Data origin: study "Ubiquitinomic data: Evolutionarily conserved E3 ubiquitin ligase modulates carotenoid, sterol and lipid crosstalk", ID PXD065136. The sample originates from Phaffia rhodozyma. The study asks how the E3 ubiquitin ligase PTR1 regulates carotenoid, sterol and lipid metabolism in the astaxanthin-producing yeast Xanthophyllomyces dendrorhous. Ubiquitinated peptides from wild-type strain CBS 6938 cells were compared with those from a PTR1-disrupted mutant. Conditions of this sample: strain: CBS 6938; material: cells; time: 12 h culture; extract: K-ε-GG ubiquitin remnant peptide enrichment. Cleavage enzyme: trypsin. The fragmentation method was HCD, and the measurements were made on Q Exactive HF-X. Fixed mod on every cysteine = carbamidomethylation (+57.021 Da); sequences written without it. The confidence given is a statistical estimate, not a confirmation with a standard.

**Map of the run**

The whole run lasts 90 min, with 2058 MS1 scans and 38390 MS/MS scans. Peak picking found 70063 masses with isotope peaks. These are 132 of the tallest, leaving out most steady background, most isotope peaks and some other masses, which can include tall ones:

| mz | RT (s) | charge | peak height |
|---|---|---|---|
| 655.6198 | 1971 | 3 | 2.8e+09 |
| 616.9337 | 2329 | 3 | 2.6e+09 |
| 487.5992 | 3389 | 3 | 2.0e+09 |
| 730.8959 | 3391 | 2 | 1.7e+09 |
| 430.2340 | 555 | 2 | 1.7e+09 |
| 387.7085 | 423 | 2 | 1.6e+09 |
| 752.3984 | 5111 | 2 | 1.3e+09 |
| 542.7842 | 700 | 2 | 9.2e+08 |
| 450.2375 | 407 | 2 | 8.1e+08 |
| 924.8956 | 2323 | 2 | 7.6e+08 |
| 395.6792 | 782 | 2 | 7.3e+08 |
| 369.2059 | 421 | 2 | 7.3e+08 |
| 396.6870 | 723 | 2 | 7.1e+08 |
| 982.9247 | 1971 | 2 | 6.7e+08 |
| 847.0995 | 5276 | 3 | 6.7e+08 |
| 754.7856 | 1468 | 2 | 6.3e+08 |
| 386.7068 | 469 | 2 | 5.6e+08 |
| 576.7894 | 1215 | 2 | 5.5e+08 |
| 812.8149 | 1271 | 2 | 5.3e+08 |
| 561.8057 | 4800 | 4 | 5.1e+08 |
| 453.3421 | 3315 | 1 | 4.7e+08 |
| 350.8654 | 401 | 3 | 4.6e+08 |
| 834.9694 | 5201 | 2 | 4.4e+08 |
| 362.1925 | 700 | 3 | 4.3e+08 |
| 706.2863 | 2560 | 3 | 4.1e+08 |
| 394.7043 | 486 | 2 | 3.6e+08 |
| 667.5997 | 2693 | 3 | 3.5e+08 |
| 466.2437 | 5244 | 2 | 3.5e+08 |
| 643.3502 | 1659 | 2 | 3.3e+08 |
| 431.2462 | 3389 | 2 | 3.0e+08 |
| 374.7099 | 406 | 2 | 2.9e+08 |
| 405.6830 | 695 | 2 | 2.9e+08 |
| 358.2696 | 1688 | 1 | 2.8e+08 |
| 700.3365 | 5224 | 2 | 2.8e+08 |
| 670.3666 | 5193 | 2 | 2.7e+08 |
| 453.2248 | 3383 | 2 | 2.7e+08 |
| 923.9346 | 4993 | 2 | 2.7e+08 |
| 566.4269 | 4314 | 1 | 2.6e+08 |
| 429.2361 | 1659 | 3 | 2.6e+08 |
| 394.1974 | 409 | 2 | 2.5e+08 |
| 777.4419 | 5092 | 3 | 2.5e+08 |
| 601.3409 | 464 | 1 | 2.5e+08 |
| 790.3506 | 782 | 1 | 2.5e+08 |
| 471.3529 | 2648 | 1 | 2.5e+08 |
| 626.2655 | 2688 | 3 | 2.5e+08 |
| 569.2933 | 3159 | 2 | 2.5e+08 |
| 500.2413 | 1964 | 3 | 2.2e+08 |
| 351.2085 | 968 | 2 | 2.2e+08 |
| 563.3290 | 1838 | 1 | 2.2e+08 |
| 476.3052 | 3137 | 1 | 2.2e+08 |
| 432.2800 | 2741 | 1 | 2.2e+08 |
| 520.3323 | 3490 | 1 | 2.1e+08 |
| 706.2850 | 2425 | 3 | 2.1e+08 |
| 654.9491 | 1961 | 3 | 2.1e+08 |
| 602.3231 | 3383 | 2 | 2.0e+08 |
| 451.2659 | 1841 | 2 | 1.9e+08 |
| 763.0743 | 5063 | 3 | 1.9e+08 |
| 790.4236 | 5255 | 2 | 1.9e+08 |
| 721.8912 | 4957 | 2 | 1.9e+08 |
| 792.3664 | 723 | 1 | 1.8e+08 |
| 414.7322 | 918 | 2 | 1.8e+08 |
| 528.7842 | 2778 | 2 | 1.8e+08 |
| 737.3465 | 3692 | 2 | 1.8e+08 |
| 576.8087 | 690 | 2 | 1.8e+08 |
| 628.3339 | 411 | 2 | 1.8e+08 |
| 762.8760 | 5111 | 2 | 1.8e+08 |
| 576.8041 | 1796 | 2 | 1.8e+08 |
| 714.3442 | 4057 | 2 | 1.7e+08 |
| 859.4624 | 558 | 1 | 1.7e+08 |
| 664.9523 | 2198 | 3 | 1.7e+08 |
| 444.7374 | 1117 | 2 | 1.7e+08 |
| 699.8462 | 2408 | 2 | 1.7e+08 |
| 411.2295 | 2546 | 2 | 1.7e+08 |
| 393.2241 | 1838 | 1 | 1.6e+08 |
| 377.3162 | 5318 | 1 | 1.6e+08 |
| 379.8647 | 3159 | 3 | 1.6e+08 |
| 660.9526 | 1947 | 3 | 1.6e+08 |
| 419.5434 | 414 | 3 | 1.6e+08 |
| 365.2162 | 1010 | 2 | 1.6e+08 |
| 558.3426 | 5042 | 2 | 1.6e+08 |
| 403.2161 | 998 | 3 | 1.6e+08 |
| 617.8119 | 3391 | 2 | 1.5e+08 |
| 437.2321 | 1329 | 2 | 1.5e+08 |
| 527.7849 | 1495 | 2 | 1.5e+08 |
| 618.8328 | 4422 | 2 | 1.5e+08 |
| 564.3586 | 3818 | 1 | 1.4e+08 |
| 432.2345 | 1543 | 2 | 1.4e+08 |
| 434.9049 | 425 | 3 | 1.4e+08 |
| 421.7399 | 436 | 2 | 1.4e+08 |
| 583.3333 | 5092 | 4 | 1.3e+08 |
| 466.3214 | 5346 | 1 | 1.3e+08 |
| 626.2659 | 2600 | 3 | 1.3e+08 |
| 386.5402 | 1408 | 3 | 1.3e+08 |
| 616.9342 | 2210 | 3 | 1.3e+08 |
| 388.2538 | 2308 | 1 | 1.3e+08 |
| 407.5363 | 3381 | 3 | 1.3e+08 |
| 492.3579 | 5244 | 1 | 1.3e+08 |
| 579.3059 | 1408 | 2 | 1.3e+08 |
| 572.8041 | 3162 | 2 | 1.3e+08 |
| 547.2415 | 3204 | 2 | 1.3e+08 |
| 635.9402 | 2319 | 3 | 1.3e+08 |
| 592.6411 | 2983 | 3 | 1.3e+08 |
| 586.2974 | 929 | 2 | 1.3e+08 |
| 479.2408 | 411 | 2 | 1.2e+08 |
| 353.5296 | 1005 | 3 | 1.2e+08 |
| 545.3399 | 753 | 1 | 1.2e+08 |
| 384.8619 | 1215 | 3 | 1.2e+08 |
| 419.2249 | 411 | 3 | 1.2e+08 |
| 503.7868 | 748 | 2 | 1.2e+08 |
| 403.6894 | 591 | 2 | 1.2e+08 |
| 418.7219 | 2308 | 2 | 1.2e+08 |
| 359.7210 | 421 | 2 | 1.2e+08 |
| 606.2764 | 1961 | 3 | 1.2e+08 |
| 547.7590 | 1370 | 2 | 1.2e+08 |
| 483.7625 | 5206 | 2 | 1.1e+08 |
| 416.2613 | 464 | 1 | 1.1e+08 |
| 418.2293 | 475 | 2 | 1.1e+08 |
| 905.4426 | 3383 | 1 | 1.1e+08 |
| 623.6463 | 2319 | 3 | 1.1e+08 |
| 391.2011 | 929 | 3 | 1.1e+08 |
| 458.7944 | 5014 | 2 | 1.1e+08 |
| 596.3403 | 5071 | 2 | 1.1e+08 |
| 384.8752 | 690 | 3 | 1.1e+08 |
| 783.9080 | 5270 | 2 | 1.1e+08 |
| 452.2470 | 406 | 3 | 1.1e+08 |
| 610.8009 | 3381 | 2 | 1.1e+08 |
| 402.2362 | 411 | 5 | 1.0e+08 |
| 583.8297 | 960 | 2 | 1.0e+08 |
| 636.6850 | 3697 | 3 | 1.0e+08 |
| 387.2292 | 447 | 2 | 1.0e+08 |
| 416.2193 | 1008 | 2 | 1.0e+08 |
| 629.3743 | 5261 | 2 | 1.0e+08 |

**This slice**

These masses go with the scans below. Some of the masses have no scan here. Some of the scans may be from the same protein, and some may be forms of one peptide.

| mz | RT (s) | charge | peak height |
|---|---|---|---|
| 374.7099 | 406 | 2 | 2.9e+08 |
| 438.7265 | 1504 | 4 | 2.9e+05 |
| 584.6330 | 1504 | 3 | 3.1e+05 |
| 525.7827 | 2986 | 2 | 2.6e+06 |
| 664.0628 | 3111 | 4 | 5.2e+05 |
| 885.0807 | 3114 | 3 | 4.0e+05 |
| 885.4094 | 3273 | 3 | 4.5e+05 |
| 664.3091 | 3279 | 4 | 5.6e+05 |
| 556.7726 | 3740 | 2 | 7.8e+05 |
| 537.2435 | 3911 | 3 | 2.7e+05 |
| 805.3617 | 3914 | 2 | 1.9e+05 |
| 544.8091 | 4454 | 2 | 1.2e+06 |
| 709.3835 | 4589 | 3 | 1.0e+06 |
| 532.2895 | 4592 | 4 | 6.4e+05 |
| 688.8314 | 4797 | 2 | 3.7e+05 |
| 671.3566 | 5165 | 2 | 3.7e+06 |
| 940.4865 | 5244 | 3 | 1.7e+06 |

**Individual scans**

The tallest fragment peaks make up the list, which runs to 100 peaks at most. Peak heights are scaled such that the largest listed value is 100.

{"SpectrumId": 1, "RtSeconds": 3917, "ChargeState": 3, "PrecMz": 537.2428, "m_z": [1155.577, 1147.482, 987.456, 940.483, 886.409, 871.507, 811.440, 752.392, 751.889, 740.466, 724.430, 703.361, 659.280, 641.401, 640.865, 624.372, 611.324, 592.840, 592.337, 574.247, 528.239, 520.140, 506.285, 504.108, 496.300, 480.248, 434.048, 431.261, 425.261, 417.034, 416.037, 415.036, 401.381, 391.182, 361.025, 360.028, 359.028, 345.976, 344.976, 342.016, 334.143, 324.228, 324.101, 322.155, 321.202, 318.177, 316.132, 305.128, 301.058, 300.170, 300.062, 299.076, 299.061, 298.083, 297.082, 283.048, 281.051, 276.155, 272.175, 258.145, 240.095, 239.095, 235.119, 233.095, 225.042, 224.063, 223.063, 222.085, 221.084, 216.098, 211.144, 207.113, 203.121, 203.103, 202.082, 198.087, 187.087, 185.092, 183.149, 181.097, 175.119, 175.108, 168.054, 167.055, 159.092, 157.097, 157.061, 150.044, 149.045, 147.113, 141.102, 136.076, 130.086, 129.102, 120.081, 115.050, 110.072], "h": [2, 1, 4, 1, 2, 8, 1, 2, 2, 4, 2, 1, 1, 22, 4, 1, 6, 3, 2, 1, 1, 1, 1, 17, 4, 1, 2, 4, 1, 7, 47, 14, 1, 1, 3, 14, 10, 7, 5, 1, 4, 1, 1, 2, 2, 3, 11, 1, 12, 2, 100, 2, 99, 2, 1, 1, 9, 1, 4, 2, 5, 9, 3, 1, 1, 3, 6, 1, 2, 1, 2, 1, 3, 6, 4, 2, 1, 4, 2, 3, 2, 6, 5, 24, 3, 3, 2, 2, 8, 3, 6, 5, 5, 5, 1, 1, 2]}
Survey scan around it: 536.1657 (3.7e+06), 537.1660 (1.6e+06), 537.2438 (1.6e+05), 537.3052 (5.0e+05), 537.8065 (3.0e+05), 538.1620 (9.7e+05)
Peptide call: IWYCTGGLMHDEK [high, 90%]
Source protein: Eukaryotic translation initiation factor 2A (A0A0F7SQ93, Phaffia rhodozyma)
Labelled peaks:
mz,ion
110.072,immonium H
129.102,y1-H2O
130.086,y1-NH3
136.076,immonium Y
147.113,y1
159.092,immonium W
187.087,y3-H2O++
258.145,y2-H2O
272.175,a2
276.155,y2
300.170,b2
391.182,y3
528.239,y4
574.247,y10++
659.280,y5
886.409,y8
987.456,y9
1147.482,y10

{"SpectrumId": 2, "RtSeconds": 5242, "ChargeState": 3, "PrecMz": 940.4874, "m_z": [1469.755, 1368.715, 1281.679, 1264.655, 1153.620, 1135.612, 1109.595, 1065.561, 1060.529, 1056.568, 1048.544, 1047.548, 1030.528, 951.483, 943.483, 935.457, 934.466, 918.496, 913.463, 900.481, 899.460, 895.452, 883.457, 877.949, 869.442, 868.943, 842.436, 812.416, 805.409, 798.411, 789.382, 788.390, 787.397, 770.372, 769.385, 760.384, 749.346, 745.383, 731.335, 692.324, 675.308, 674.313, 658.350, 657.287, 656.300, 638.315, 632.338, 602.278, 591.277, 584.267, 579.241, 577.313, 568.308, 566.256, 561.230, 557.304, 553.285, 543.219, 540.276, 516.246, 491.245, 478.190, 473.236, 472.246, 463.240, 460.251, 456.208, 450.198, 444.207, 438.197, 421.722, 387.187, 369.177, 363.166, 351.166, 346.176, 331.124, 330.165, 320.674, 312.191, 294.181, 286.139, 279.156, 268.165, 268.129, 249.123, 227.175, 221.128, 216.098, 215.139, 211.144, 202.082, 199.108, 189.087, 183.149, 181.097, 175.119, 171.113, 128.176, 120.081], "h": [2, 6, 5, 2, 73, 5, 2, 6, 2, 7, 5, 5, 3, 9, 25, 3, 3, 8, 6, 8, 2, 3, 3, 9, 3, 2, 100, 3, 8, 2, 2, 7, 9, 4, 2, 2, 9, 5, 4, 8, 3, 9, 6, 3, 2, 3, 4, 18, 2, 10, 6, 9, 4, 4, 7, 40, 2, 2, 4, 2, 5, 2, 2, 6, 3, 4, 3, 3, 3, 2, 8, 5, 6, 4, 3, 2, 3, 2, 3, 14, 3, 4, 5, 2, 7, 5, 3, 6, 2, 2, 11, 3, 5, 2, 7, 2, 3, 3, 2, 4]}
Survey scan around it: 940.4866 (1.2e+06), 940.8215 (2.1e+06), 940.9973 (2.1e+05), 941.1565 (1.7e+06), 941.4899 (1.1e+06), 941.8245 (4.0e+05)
Peptide call: TFNSEILLFPTSTSQPLTPSTPPTSR [very high, 99%]
Source protein: Eukaryotic translation initiation factor 2A (A0A0F7SQ93, Phaffia rhodozyma)
Labelled peaks:
mz,ion
120.081,immonium F
171.113,internal PT-CO
175.119,y1
181.097,internal PT-H2O
183.149,internal PL-CO
189.087,internal TS
199.108,internal PT
202.082,internal NS
211.144,internal PL
215.139,internal LT
216.098,internal SQ
221.128,a2
227.175,internal IL
249.123,b2
268.129,internal PTS-H2O
279.156,y5++
286.139,internal PTS
294.181,internal PLT-H2O
312.191,internal PLT
320.674,y6-H2O++
330.165,internal SEI
331.124,internal NSE
346.176,y3-NH3
363.166,b3
387.187,internal PTST
421.722,y8++
444.207,internal NSEI
450.198,b4
460.251,y4
463.240,y9-H2O++
472.246,y9++
478.190,internal FNSE
540.276,y5-NH3
557.304,y5
561.230,b5-H2O
568.308,y11-H2O++
577.313,y11++
579.241,b5
602.278,internal PTSTSQ
632.338,y12-H2O++
658.350,y6
674.313,b6-H2O
692.324,b6
745.383,y7
787.397,b7-H2O
805.409,b7
842.436,y8
868.943,y17-H2O++
869.442,y17-NH3++
877.949,y17++
900.481,b8-H2O
918.496,b8
943.483,y9
951.483,y18++
1047.548,b9-H2O
1048.544,b9-H2O M+1
1056.568,y10
1065.561,b9
1135.612,y11-H2O
1153.620,y11
1264.655,y12-NH3
1281.679,y12
1368.715,y13
1469.755,y14

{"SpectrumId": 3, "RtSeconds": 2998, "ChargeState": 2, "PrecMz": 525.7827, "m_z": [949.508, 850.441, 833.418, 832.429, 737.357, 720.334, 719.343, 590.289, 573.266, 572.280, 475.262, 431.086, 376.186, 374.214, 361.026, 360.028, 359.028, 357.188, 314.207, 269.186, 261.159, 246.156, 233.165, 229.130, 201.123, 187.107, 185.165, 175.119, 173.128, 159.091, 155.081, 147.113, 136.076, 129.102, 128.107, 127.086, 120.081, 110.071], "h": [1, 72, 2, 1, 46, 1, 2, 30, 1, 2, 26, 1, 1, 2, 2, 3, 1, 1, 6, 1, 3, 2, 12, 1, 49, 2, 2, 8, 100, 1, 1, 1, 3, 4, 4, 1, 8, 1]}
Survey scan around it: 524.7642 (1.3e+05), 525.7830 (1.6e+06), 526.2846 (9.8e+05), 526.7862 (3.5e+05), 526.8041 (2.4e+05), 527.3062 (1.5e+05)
Peptide call: TVLFDTQAR [very high, 99%]
Source protein: Eukaryotic translation initiation factor 2A (A0A0F7SQ93, Phaffia rhodozyma)
Labelled peaks:
mz,ion
120.081,immonium F
173.128,a2
175.119,y1
201.123,b2
229.130,y2-NH3
233.165,internal LF-CO
246.156,y2
261.159,internal LF
314.207,b3
357.188,y3-NH3
374.214,y3
376.186,internal LFD
475.262,y4
572.280,y5-H2O
573.266,y5-NH3
590.289,y5
719.343,y6-H2O
720.334,y6-NH3
737.357,y6
832.429,y7-H2O
833.418,y7-NH3
850.441,y7
949.508,y8

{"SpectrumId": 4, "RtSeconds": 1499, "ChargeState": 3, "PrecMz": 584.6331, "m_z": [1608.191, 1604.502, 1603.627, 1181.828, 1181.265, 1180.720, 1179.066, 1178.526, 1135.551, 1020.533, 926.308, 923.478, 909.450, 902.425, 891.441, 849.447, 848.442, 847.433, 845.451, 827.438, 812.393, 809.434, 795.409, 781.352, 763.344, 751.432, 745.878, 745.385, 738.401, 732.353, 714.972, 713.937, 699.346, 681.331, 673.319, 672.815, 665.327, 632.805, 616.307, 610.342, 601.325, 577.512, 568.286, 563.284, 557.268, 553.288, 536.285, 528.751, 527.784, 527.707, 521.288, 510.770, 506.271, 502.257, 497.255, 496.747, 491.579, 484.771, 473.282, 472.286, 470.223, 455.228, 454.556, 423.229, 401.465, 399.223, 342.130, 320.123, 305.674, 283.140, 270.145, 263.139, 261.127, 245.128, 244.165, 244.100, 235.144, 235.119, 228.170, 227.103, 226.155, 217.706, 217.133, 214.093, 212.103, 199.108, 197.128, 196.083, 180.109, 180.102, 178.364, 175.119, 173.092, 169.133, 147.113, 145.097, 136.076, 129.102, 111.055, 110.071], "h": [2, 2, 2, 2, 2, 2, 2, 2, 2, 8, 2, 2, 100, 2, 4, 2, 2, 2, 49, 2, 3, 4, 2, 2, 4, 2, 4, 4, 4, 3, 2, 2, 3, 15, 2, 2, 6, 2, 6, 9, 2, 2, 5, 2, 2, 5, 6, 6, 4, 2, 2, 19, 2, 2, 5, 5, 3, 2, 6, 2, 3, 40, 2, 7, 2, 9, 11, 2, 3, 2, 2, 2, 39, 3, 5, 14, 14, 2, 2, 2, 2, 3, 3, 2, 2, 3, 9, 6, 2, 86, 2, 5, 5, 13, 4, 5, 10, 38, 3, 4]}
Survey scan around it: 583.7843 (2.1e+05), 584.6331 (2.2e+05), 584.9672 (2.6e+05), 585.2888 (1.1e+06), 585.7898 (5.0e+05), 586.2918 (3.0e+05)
Peptide call: YVKPEDPNAQHANLR [very high, 99%]
Source protein: Eukaryotic translation initiation factor 2A (A0A0F7SQ93, Phaffia rhodozyma)
Labelled peaks:
mz,ion
110.071,immonium H
136.076,immonium Y
175.119,y1
235.144,a2
245.128,b2-H2O
263.139,b2
305.674,y5++
454.556,y12+++
473.282,y4
497.255,y13+++
502.257,y9-NH3++
510.770,y9++
568.286,y10++
610.342,y5
632.805,y11++
672.815,y12-NH3++
673.319,y12-NH3++ M+1
681.331,y12++
732.353,b6
738.401,y6
745.385,y13++
809.434,y7
923.478,y8
1020.533,y9
1135.551,y10

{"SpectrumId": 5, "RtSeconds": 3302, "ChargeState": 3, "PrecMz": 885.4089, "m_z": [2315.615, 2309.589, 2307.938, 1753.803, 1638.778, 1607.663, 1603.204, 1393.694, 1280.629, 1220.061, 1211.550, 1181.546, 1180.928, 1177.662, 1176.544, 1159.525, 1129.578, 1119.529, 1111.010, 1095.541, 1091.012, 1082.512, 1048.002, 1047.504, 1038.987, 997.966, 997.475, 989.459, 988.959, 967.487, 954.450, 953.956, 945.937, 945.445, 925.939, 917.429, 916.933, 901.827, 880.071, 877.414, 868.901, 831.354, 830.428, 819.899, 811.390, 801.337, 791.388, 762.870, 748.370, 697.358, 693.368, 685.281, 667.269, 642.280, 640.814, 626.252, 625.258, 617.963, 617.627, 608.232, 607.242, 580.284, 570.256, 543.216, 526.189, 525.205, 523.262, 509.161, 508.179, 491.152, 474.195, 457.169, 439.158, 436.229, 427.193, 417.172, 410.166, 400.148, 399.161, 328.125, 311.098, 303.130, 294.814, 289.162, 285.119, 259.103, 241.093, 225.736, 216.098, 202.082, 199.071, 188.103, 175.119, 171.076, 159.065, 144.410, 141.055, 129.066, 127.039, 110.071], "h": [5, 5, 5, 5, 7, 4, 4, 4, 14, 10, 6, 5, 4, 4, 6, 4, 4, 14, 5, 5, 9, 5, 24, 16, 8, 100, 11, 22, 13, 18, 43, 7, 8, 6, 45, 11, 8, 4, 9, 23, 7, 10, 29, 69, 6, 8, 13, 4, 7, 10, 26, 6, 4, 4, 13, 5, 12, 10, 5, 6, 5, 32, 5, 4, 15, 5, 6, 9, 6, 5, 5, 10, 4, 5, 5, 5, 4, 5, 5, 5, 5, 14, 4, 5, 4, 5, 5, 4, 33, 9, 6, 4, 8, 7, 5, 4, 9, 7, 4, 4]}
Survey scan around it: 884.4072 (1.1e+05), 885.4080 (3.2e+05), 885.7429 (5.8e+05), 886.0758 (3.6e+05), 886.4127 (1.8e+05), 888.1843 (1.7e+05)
Peptide call: TNSNGSVSGPN(deam)GGMLGQQHHLGSFNR [very high, 99%]
Source protein: Eukaryotic translation initiation factor 2A (A0A0F7SQ93, Phaffia rhodozyma)
Labelled peaks:
mz,ion
110.071,immonium H
175.119,y1
188.103,a2
199.071,b2-NH3
202.082,internal NS
216.098,b2
241.093,internal SNG-H2O
259.103,internal SNG
285.119,b3-H2O
289.162,y2
303.130,b3
399.161,b4-H2O
400.148,b4-NH3
417.172,b4
436.229,y3
457.169,b5-NH3
474.195,b5
523.262,y4
543.216,b6-H2O
580.284,y5
640.814,y11++
642.280,b7-H2O
693.368,y6
697.358,y12++
762.870,y13++
791.388,y14++
811.390,y15-NH3++
819.899,y15++
830.428,y7
868.901,y16-NH3++
877.414,y16++
916.933,y17-H2O++
917.429,y17-NH3++
925.939,y17++
945.445,y18-H2O++
945.937,y18-NH3++
954.450,y18++
967.487,y8
988.959,y19-H2O++
989.459,y19-NH3++
997.966,y19++
1038.987,y20-NH3++
1047.504,y20++
1048.002,y20++ M+1
1082.512,y21-NH3++
1091.012,y21++
1095.541,y9
1111.010,y22-NH3++
1119.529,y22++
1176.544,y23++
1211.550,y24-NH3++
1220.061,y24++
1280.629,y11
1393.694,y12
1638.778,y15
1753.803,y16

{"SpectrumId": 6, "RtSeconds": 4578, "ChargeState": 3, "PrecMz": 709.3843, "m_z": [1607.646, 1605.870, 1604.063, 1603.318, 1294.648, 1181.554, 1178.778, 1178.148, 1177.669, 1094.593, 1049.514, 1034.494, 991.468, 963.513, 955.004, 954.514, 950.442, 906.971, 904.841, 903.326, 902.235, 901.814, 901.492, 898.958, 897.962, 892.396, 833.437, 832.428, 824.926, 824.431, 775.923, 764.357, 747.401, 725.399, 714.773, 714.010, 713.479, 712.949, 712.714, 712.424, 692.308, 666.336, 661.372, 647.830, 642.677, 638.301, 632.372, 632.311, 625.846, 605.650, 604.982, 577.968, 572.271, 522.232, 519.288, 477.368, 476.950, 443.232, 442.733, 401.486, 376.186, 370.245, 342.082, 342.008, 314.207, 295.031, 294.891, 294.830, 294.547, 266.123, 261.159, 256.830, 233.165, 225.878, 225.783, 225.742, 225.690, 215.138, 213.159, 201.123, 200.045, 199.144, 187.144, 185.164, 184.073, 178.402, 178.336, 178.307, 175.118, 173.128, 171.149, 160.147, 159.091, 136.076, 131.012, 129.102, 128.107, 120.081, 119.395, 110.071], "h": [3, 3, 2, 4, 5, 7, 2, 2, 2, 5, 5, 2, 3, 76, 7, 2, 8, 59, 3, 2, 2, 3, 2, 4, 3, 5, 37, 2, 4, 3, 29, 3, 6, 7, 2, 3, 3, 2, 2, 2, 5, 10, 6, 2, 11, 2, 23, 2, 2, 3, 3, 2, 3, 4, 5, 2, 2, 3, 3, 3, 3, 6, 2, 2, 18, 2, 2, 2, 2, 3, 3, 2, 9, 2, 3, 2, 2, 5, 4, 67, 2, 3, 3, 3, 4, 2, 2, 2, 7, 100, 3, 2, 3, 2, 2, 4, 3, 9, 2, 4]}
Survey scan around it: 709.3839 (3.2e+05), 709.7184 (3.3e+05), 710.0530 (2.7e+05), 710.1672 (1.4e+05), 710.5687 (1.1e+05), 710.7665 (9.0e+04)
Against scan 3, the neutral mass is about 1075.58 Da heavier. Shared peaks include that scan's b2, b3 and y1.
Peptide call: TVLFDTQARPIHDLGLSSR [very high, 99%]
Source protein: Eukaryotic translation initiation factor 2A (A0A0F7SQ93, Phaffia rhodozyma)
Labelled peaks:
mz,ion
110.071,immonium H
120.081,immonium F
173.128,a2
175.118,y1
185.164,internal VL-CO
201.123,b2
213.159,internal VL
233.165,internal LF-CO
261.159,internal LF
314.207,b3
376.186,internal LFD
442.733,y8++
443.232,y8++ M+1
519.288,y5
604.982,y16+++
625.846,y11++
632.372,y6
642.677,y17+++
661.372,y12++
725.399,y13++
747.401,y7
775.923,y14++
824.431,b15-NH3++
824.926,y15-NH3++
833.437,y15++
897.962,y16-H2O++
906.971,y16++
954.514,y17-H2O++
955.004,y17-NH3++
963.513,y17++
1094.593,y10

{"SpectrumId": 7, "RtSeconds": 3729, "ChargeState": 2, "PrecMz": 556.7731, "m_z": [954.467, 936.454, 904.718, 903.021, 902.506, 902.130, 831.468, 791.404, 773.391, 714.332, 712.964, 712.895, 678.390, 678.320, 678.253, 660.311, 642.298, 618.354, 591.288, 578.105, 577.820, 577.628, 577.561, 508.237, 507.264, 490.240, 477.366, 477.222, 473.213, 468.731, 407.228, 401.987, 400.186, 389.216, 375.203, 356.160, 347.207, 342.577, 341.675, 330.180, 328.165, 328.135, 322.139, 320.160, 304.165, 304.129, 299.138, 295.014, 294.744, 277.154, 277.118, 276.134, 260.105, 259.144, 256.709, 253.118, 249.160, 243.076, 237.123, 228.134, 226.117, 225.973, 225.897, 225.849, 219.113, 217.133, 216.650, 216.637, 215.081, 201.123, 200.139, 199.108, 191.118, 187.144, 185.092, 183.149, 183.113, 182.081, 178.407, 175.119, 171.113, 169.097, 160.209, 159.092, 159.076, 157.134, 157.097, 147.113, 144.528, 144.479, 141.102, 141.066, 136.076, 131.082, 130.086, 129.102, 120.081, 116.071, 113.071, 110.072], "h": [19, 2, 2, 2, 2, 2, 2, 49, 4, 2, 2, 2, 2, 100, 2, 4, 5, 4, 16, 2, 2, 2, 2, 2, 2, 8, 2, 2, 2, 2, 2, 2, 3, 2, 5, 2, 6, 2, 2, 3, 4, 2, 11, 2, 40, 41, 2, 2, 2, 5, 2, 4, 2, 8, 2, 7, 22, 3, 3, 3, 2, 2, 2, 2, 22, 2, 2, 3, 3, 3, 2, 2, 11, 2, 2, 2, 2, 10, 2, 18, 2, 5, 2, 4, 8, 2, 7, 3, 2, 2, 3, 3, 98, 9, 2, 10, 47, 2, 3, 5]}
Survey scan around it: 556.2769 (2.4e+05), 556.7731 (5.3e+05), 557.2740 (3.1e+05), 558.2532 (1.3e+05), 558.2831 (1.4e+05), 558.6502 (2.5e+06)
Peptide call: GTYLSTWER [very high, 99%]
Source protein: Eukaryotic translation initiation factor 2A (A0A0F7SQ93, Phaffia rhodozyma)
Labelled peaks:
mz,ion
131.082,a2
136.076,immonium Y
141.066,b2-H2O
159.076,b2
159.092,immonium W
175.119,y1
183.113,internal LS-H2O
201.123,internal LS
249.160,internal YL-CO
277.154,internal YL
304.129,b3-H2O
304.165,y2
322.139,b3
468.731,y7-H2O++
473.213,y3-NH3
490.240,y3
591.288,y4
660.311,y5-H2O
678.320,y5
773.391,y6-H2O
791.404,y6
936.454,y7-H2O
954.467,y7

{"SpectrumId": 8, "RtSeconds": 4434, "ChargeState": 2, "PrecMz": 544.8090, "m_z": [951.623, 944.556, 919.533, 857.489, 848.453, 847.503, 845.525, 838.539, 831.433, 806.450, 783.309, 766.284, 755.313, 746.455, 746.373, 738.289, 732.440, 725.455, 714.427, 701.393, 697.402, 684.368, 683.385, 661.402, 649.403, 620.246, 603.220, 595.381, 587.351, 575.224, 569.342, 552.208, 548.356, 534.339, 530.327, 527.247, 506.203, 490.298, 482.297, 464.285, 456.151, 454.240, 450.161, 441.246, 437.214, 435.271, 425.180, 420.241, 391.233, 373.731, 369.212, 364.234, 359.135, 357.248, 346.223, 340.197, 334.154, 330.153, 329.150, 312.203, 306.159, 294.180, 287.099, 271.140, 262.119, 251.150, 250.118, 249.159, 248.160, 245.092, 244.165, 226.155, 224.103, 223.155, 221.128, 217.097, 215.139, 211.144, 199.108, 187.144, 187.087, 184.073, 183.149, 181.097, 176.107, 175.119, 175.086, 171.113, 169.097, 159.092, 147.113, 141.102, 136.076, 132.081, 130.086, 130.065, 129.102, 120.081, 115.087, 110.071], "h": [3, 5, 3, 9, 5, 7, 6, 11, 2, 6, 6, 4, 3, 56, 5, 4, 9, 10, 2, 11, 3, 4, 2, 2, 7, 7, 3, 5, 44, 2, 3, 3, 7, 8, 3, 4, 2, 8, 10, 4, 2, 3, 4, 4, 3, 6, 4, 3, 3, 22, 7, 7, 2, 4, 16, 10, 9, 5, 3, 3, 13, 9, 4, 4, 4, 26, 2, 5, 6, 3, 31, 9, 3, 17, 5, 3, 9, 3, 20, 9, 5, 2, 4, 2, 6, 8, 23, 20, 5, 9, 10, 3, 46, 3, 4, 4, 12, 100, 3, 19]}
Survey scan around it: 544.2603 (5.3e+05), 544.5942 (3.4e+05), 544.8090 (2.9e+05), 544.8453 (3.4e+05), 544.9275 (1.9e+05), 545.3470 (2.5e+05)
Peptide call: GSPTPTLFLR [very high, 99%]
Source protein: Eukaryotic translation initiation factor 2A (A0A0F7SQ93, Phaffia rhodozyma)
Labelled peaks:
mz,ion
120.081,immonium F
175.119,y1
224.103,b3-H2O
373.731,y6++
435.271,y3
548.356,y4
649.403,y5
746.455,y6
847.503,y7
944.556,y8
Likely interfering peptide: HLLPSLALPK, charge 2, m/z 544.85; its peaks: y1 147.113, y2 244.165, b2 251.150, y3 357.248, b3 364.234, b6 661.402, y7 725.455, b7 732.440, y8 838.539, b8 845.525, y9 951.623

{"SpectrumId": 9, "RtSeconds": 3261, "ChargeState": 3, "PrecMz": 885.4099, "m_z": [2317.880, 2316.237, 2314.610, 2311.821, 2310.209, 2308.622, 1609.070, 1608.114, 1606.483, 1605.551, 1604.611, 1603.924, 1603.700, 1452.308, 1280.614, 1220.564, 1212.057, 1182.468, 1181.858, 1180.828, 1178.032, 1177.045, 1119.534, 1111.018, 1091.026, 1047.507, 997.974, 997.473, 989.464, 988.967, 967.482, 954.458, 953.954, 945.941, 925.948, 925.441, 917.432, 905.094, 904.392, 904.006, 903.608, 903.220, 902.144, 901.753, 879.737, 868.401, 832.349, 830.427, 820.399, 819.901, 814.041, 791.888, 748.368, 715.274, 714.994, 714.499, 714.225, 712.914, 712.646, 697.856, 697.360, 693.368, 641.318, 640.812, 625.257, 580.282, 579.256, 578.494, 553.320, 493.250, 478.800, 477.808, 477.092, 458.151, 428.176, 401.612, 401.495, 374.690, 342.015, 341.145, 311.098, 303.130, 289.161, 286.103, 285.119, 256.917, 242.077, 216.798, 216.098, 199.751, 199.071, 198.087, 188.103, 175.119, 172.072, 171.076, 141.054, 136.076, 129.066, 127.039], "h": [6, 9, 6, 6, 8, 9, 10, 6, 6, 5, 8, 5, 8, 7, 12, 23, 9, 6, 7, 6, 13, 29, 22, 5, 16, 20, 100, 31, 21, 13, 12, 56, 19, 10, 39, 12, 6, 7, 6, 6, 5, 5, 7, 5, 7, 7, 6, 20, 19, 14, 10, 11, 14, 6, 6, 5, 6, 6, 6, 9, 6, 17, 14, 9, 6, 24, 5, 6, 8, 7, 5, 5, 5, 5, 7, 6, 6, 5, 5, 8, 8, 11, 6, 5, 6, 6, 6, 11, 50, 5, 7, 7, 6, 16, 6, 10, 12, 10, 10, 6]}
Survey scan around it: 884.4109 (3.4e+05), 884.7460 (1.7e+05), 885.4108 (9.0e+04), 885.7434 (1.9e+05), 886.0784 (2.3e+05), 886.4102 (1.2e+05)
Same precursor as scan 5. The peaks in common include that scan's y12++, y15++, y17++, y18++, y19++, y20++, y21++ and y22++.
Peptide call: TNSNGSVSGPN(deam)GGMLGQQHHLGSFNR [high, 90%]
Source protein: Eukaryotic translation initiation factor 2A (A0A0F7SQ93, Phaffia rhodozyma)
Labelled peaks:
mz,ion
172.072,internal NG
175.119,y1
188.103,a2
198.087,b2-H2O
199.071,b2-NH3
216.098,b2
285.119,b3-H2O
286.103,b3-NH3
289.161,y2
303.130,b3
580.282,y5
640.812,y11++
641.318,y11++ M+1
693.368,y6
697.360,y12++
697.856,y12++ M+1
819.901,y15++
820.399,y15++ M+1
830.427,y7
868.401,y16-H2O++
879.737,precursor-NH3+++
904.392,b19-NH3++
917.432,y17-NH3++
925.948,y17++
945.941,y18-NH3++
954.458,y18++
967.482,y8
988.967,y19-H2O++
989.464,y19-NH3++
997.974,y19++
1047.507,y20++
1091.026,y21++
1111.018,y22-NH3++
1119.534,y22++
1280.614,y11

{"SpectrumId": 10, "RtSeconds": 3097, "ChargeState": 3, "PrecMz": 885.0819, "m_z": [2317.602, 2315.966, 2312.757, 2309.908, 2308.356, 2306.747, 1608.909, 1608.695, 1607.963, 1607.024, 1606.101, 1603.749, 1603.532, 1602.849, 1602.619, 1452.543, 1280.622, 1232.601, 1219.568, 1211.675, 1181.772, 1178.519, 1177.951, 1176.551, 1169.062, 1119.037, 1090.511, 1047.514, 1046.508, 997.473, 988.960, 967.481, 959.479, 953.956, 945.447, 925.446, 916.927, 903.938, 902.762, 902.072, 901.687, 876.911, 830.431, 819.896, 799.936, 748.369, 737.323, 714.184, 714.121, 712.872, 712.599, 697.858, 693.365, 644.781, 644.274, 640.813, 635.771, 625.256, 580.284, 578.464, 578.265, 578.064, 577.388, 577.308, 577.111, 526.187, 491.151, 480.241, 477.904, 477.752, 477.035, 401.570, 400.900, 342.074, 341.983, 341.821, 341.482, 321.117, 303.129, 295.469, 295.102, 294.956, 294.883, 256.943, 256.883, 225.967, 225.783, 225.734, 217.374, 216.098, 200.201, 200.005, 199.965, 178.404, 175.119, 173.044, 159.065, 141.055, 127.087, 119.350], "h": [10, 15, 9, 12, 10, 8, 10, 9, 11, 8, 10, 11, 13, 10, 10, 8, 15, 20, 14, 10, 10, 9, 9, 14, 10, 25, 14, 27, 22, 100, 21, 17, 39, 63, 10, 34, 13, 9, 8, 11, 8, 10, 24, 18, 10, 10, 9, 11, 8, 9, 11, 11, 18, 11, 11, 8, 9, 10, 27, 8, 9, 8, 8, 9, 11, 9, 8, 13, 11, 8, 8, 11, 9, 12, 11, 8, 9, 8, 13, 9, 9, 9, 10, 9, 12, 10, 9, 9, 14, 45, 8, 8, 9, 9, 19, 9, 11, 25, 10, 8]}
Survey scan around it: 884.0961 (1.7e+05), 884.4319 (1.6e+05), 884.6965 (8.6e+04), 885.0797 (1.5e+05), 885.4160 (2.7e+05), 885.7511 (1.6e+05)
Compared with scan 5, the neutral mass is about 0.98 Da lighter. Shared peaks include that scan's y1, y5, y6, y7, y8, y11, y11++ and y15++. Shifted by that mass, divided by the ion's charge: that scan's y16++ to 876.911, y17++ to 925.446, y18++ to 953.956, y19++ to 997.473, y21++ to 1090.511.
Peptide call: TNSNGSVSGPNGGMLGQQHHLGSFNR [very high, 99%]
Source protein: Eukaryotic translation initiation factor 2A (A0A0F7SQ93, Phaffia rhodozyma)
Labelled peaks:
mz,ion
175.119,y1
216.098,b2
303.129,b3
580.284,y5
640.813,y11++
693.365,y6
819.896,y15++
830.431,y7
876.911,y16++
916.927,y17-NH3++
925.446,y17++
945.447,y18-NH3++
953.956,y18++
967.481,y8
988.960,y19-NH3++
997.473,y19++
1090.511,y21++
1119.037,y22++
1219.568,y24++
1280.622,y11

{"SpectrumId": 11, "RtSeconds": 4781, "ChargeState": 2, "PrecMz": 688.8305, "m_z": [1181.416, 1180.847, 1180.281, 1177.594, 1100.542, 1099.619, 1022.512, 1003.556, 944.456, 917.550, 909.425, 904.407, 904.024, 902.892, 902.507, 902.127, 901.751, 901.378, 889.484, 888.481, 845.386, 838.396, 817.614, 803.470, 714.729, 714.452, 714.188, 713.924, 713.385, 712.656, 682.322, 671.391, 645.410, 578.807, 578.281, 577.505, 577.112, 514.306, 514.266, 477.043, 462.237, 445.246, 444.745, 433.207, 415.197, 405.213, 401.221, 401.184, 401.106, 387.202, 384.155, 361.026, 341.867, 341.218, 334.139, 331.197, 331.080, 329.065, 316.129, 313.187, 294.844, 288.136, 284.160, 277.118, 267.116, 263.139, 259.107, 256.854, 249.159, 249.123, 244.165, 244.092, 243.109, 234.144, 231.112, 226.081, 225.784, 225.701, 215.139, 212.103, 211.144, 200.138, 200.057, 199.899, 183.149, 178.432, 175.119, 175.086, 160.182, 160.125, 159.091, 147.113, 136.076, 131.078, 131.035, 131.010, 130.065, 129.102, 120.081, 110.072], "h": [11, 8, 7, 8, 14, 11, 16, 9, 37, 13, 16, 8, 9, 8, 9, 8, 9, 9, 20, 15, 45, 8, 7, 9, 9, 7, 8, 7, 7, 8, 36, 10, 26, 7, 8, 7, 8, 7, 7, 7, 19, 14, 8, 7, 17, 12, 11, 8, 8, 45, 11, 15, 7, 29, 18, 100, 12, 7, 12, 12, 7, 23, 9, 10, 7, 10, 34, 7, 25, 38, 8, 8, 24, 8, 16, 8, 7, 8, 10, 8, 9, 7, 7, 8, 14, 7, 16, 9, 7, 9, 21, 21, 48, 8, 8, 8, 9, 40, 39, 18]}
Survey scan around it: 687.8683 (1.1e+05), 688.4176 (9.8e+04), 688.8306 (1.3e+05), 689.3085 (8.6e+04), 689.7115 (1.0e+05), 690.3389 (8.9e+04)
Peptide call: EFGVVYGYMPSK [very high, 99%]
Source protein: Eukaryotic translation initiation factor 2A (A0A0F7SQ93, Phaffia rhodozyma)
Labelled peaks:
mz,ion
120.081,immonium F
129.102,y1-H2O
136.076,immonium Y
147.113,y1
234.144,y2
249.123,a2
259.107,b2-H2O
277.118,b2
313.187,y3-H2O
316.129,b3-H2O
331.197,y3
334.139,b3
384.155,internal YGY
405.213,a4
415.197,b4-H2O
433.207,b4
462.237,y4
514.266,b5-H2O
682.322,y6
845.386,y7
944.456,y8
1100.542,y10

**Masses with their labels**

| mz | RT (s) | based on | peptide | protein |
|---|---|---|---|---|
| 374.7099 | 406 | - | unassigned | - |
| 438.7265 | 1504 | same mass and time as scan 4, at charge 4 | YVKPEDPNAQHANLR | Eukaryotic translation initiation factor 2A (A0A0F7SQ93) |
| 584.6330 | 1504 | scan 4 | YVKPEDPNAQHANLR | Eukaryotic translation initiation factor 2A (A0A0F7SQ93) |
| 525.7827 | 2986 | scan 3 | TVLFDTQAR | Eukaryotic translation initiation factor 2A (A0A0F7SQ93) |
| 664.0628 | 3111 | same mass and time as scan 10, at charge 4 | TNSNGSVSGPNGGMLGQQHHLGSFNR | Eukaryotic translation initiation factor 2A (A0A0F7SQ93) |
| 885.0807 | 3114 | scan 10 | TNSNGSVSGPNGGMLGQQHHLGSFNR | Eukaryotic translation initiation factor 2A (A0A0F7SQ93) |
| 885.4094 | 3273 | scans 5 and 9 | TNSNGSVSGPN(deam)GGMLGQQHHLGSFNR | Eukaryotic translation initiation factor 2A (A0A0F7SQ93) |
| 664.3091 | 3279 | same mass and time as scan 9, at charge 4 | TNSNGSVSGPN(deam)GGMLGQQHHLGSFNR | Eukaryotic translation initiation factor 2A (A0A0F7SQ93) |
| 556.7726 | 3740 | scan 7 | GTYLSTWER | Eukaryotic translation initiation factor 2A (A0A0F7SQ93) |
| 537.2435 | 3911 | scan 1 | IWYCTGGLMHDEK | Eukaryotic translation initiation factor 2A (A0A0F7SQ93) |
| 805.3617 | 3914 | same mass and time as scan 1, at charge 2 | IWYCTGGLMHDEK | Eukaryotic translation initiation factor 2A (A0A0F7SQ93) |
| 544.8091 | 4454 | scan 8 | GSPTPTLFLR | Eukaryotic translation initiation factor 2A (A0A0F7SQ93) |
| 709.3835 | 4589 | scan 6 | TVLFDTQARPIHDLGLSSR | Eukaryotic translation initiation factor 2A (A0A0F7SQ93) |
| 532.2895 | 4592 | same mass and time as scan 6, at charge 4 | TVLFDTQARPIHDLGLSSR | Eukaryotic translation initiation factor 2A (A0A0F7SQ93) |
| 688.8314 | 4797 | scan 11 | EFGVVYGYMPSK | Eukaryotic translation initiation factor 2A (A0A0F7SQ93) |
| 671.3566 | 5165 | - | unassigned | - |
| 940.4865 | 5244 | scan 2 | TFNSEILLFPTSTSQPLTPSTPPTSR | Eukaryotic translation initiation factor 2A (A0A0F7SQ93) |

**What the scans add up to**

- Scans 1, 2, 3, 4, 5, 6, 7, 8, 9, 10 and 11: 9 peptides of Eukaryotic translation initiation factor 2A (A0A0F7SQ93, Phaffia rhodozyma). These scans cover residues 86-109, 144-169, 294-324, 396-408, 465-474 and 483-508 of its 632 residues.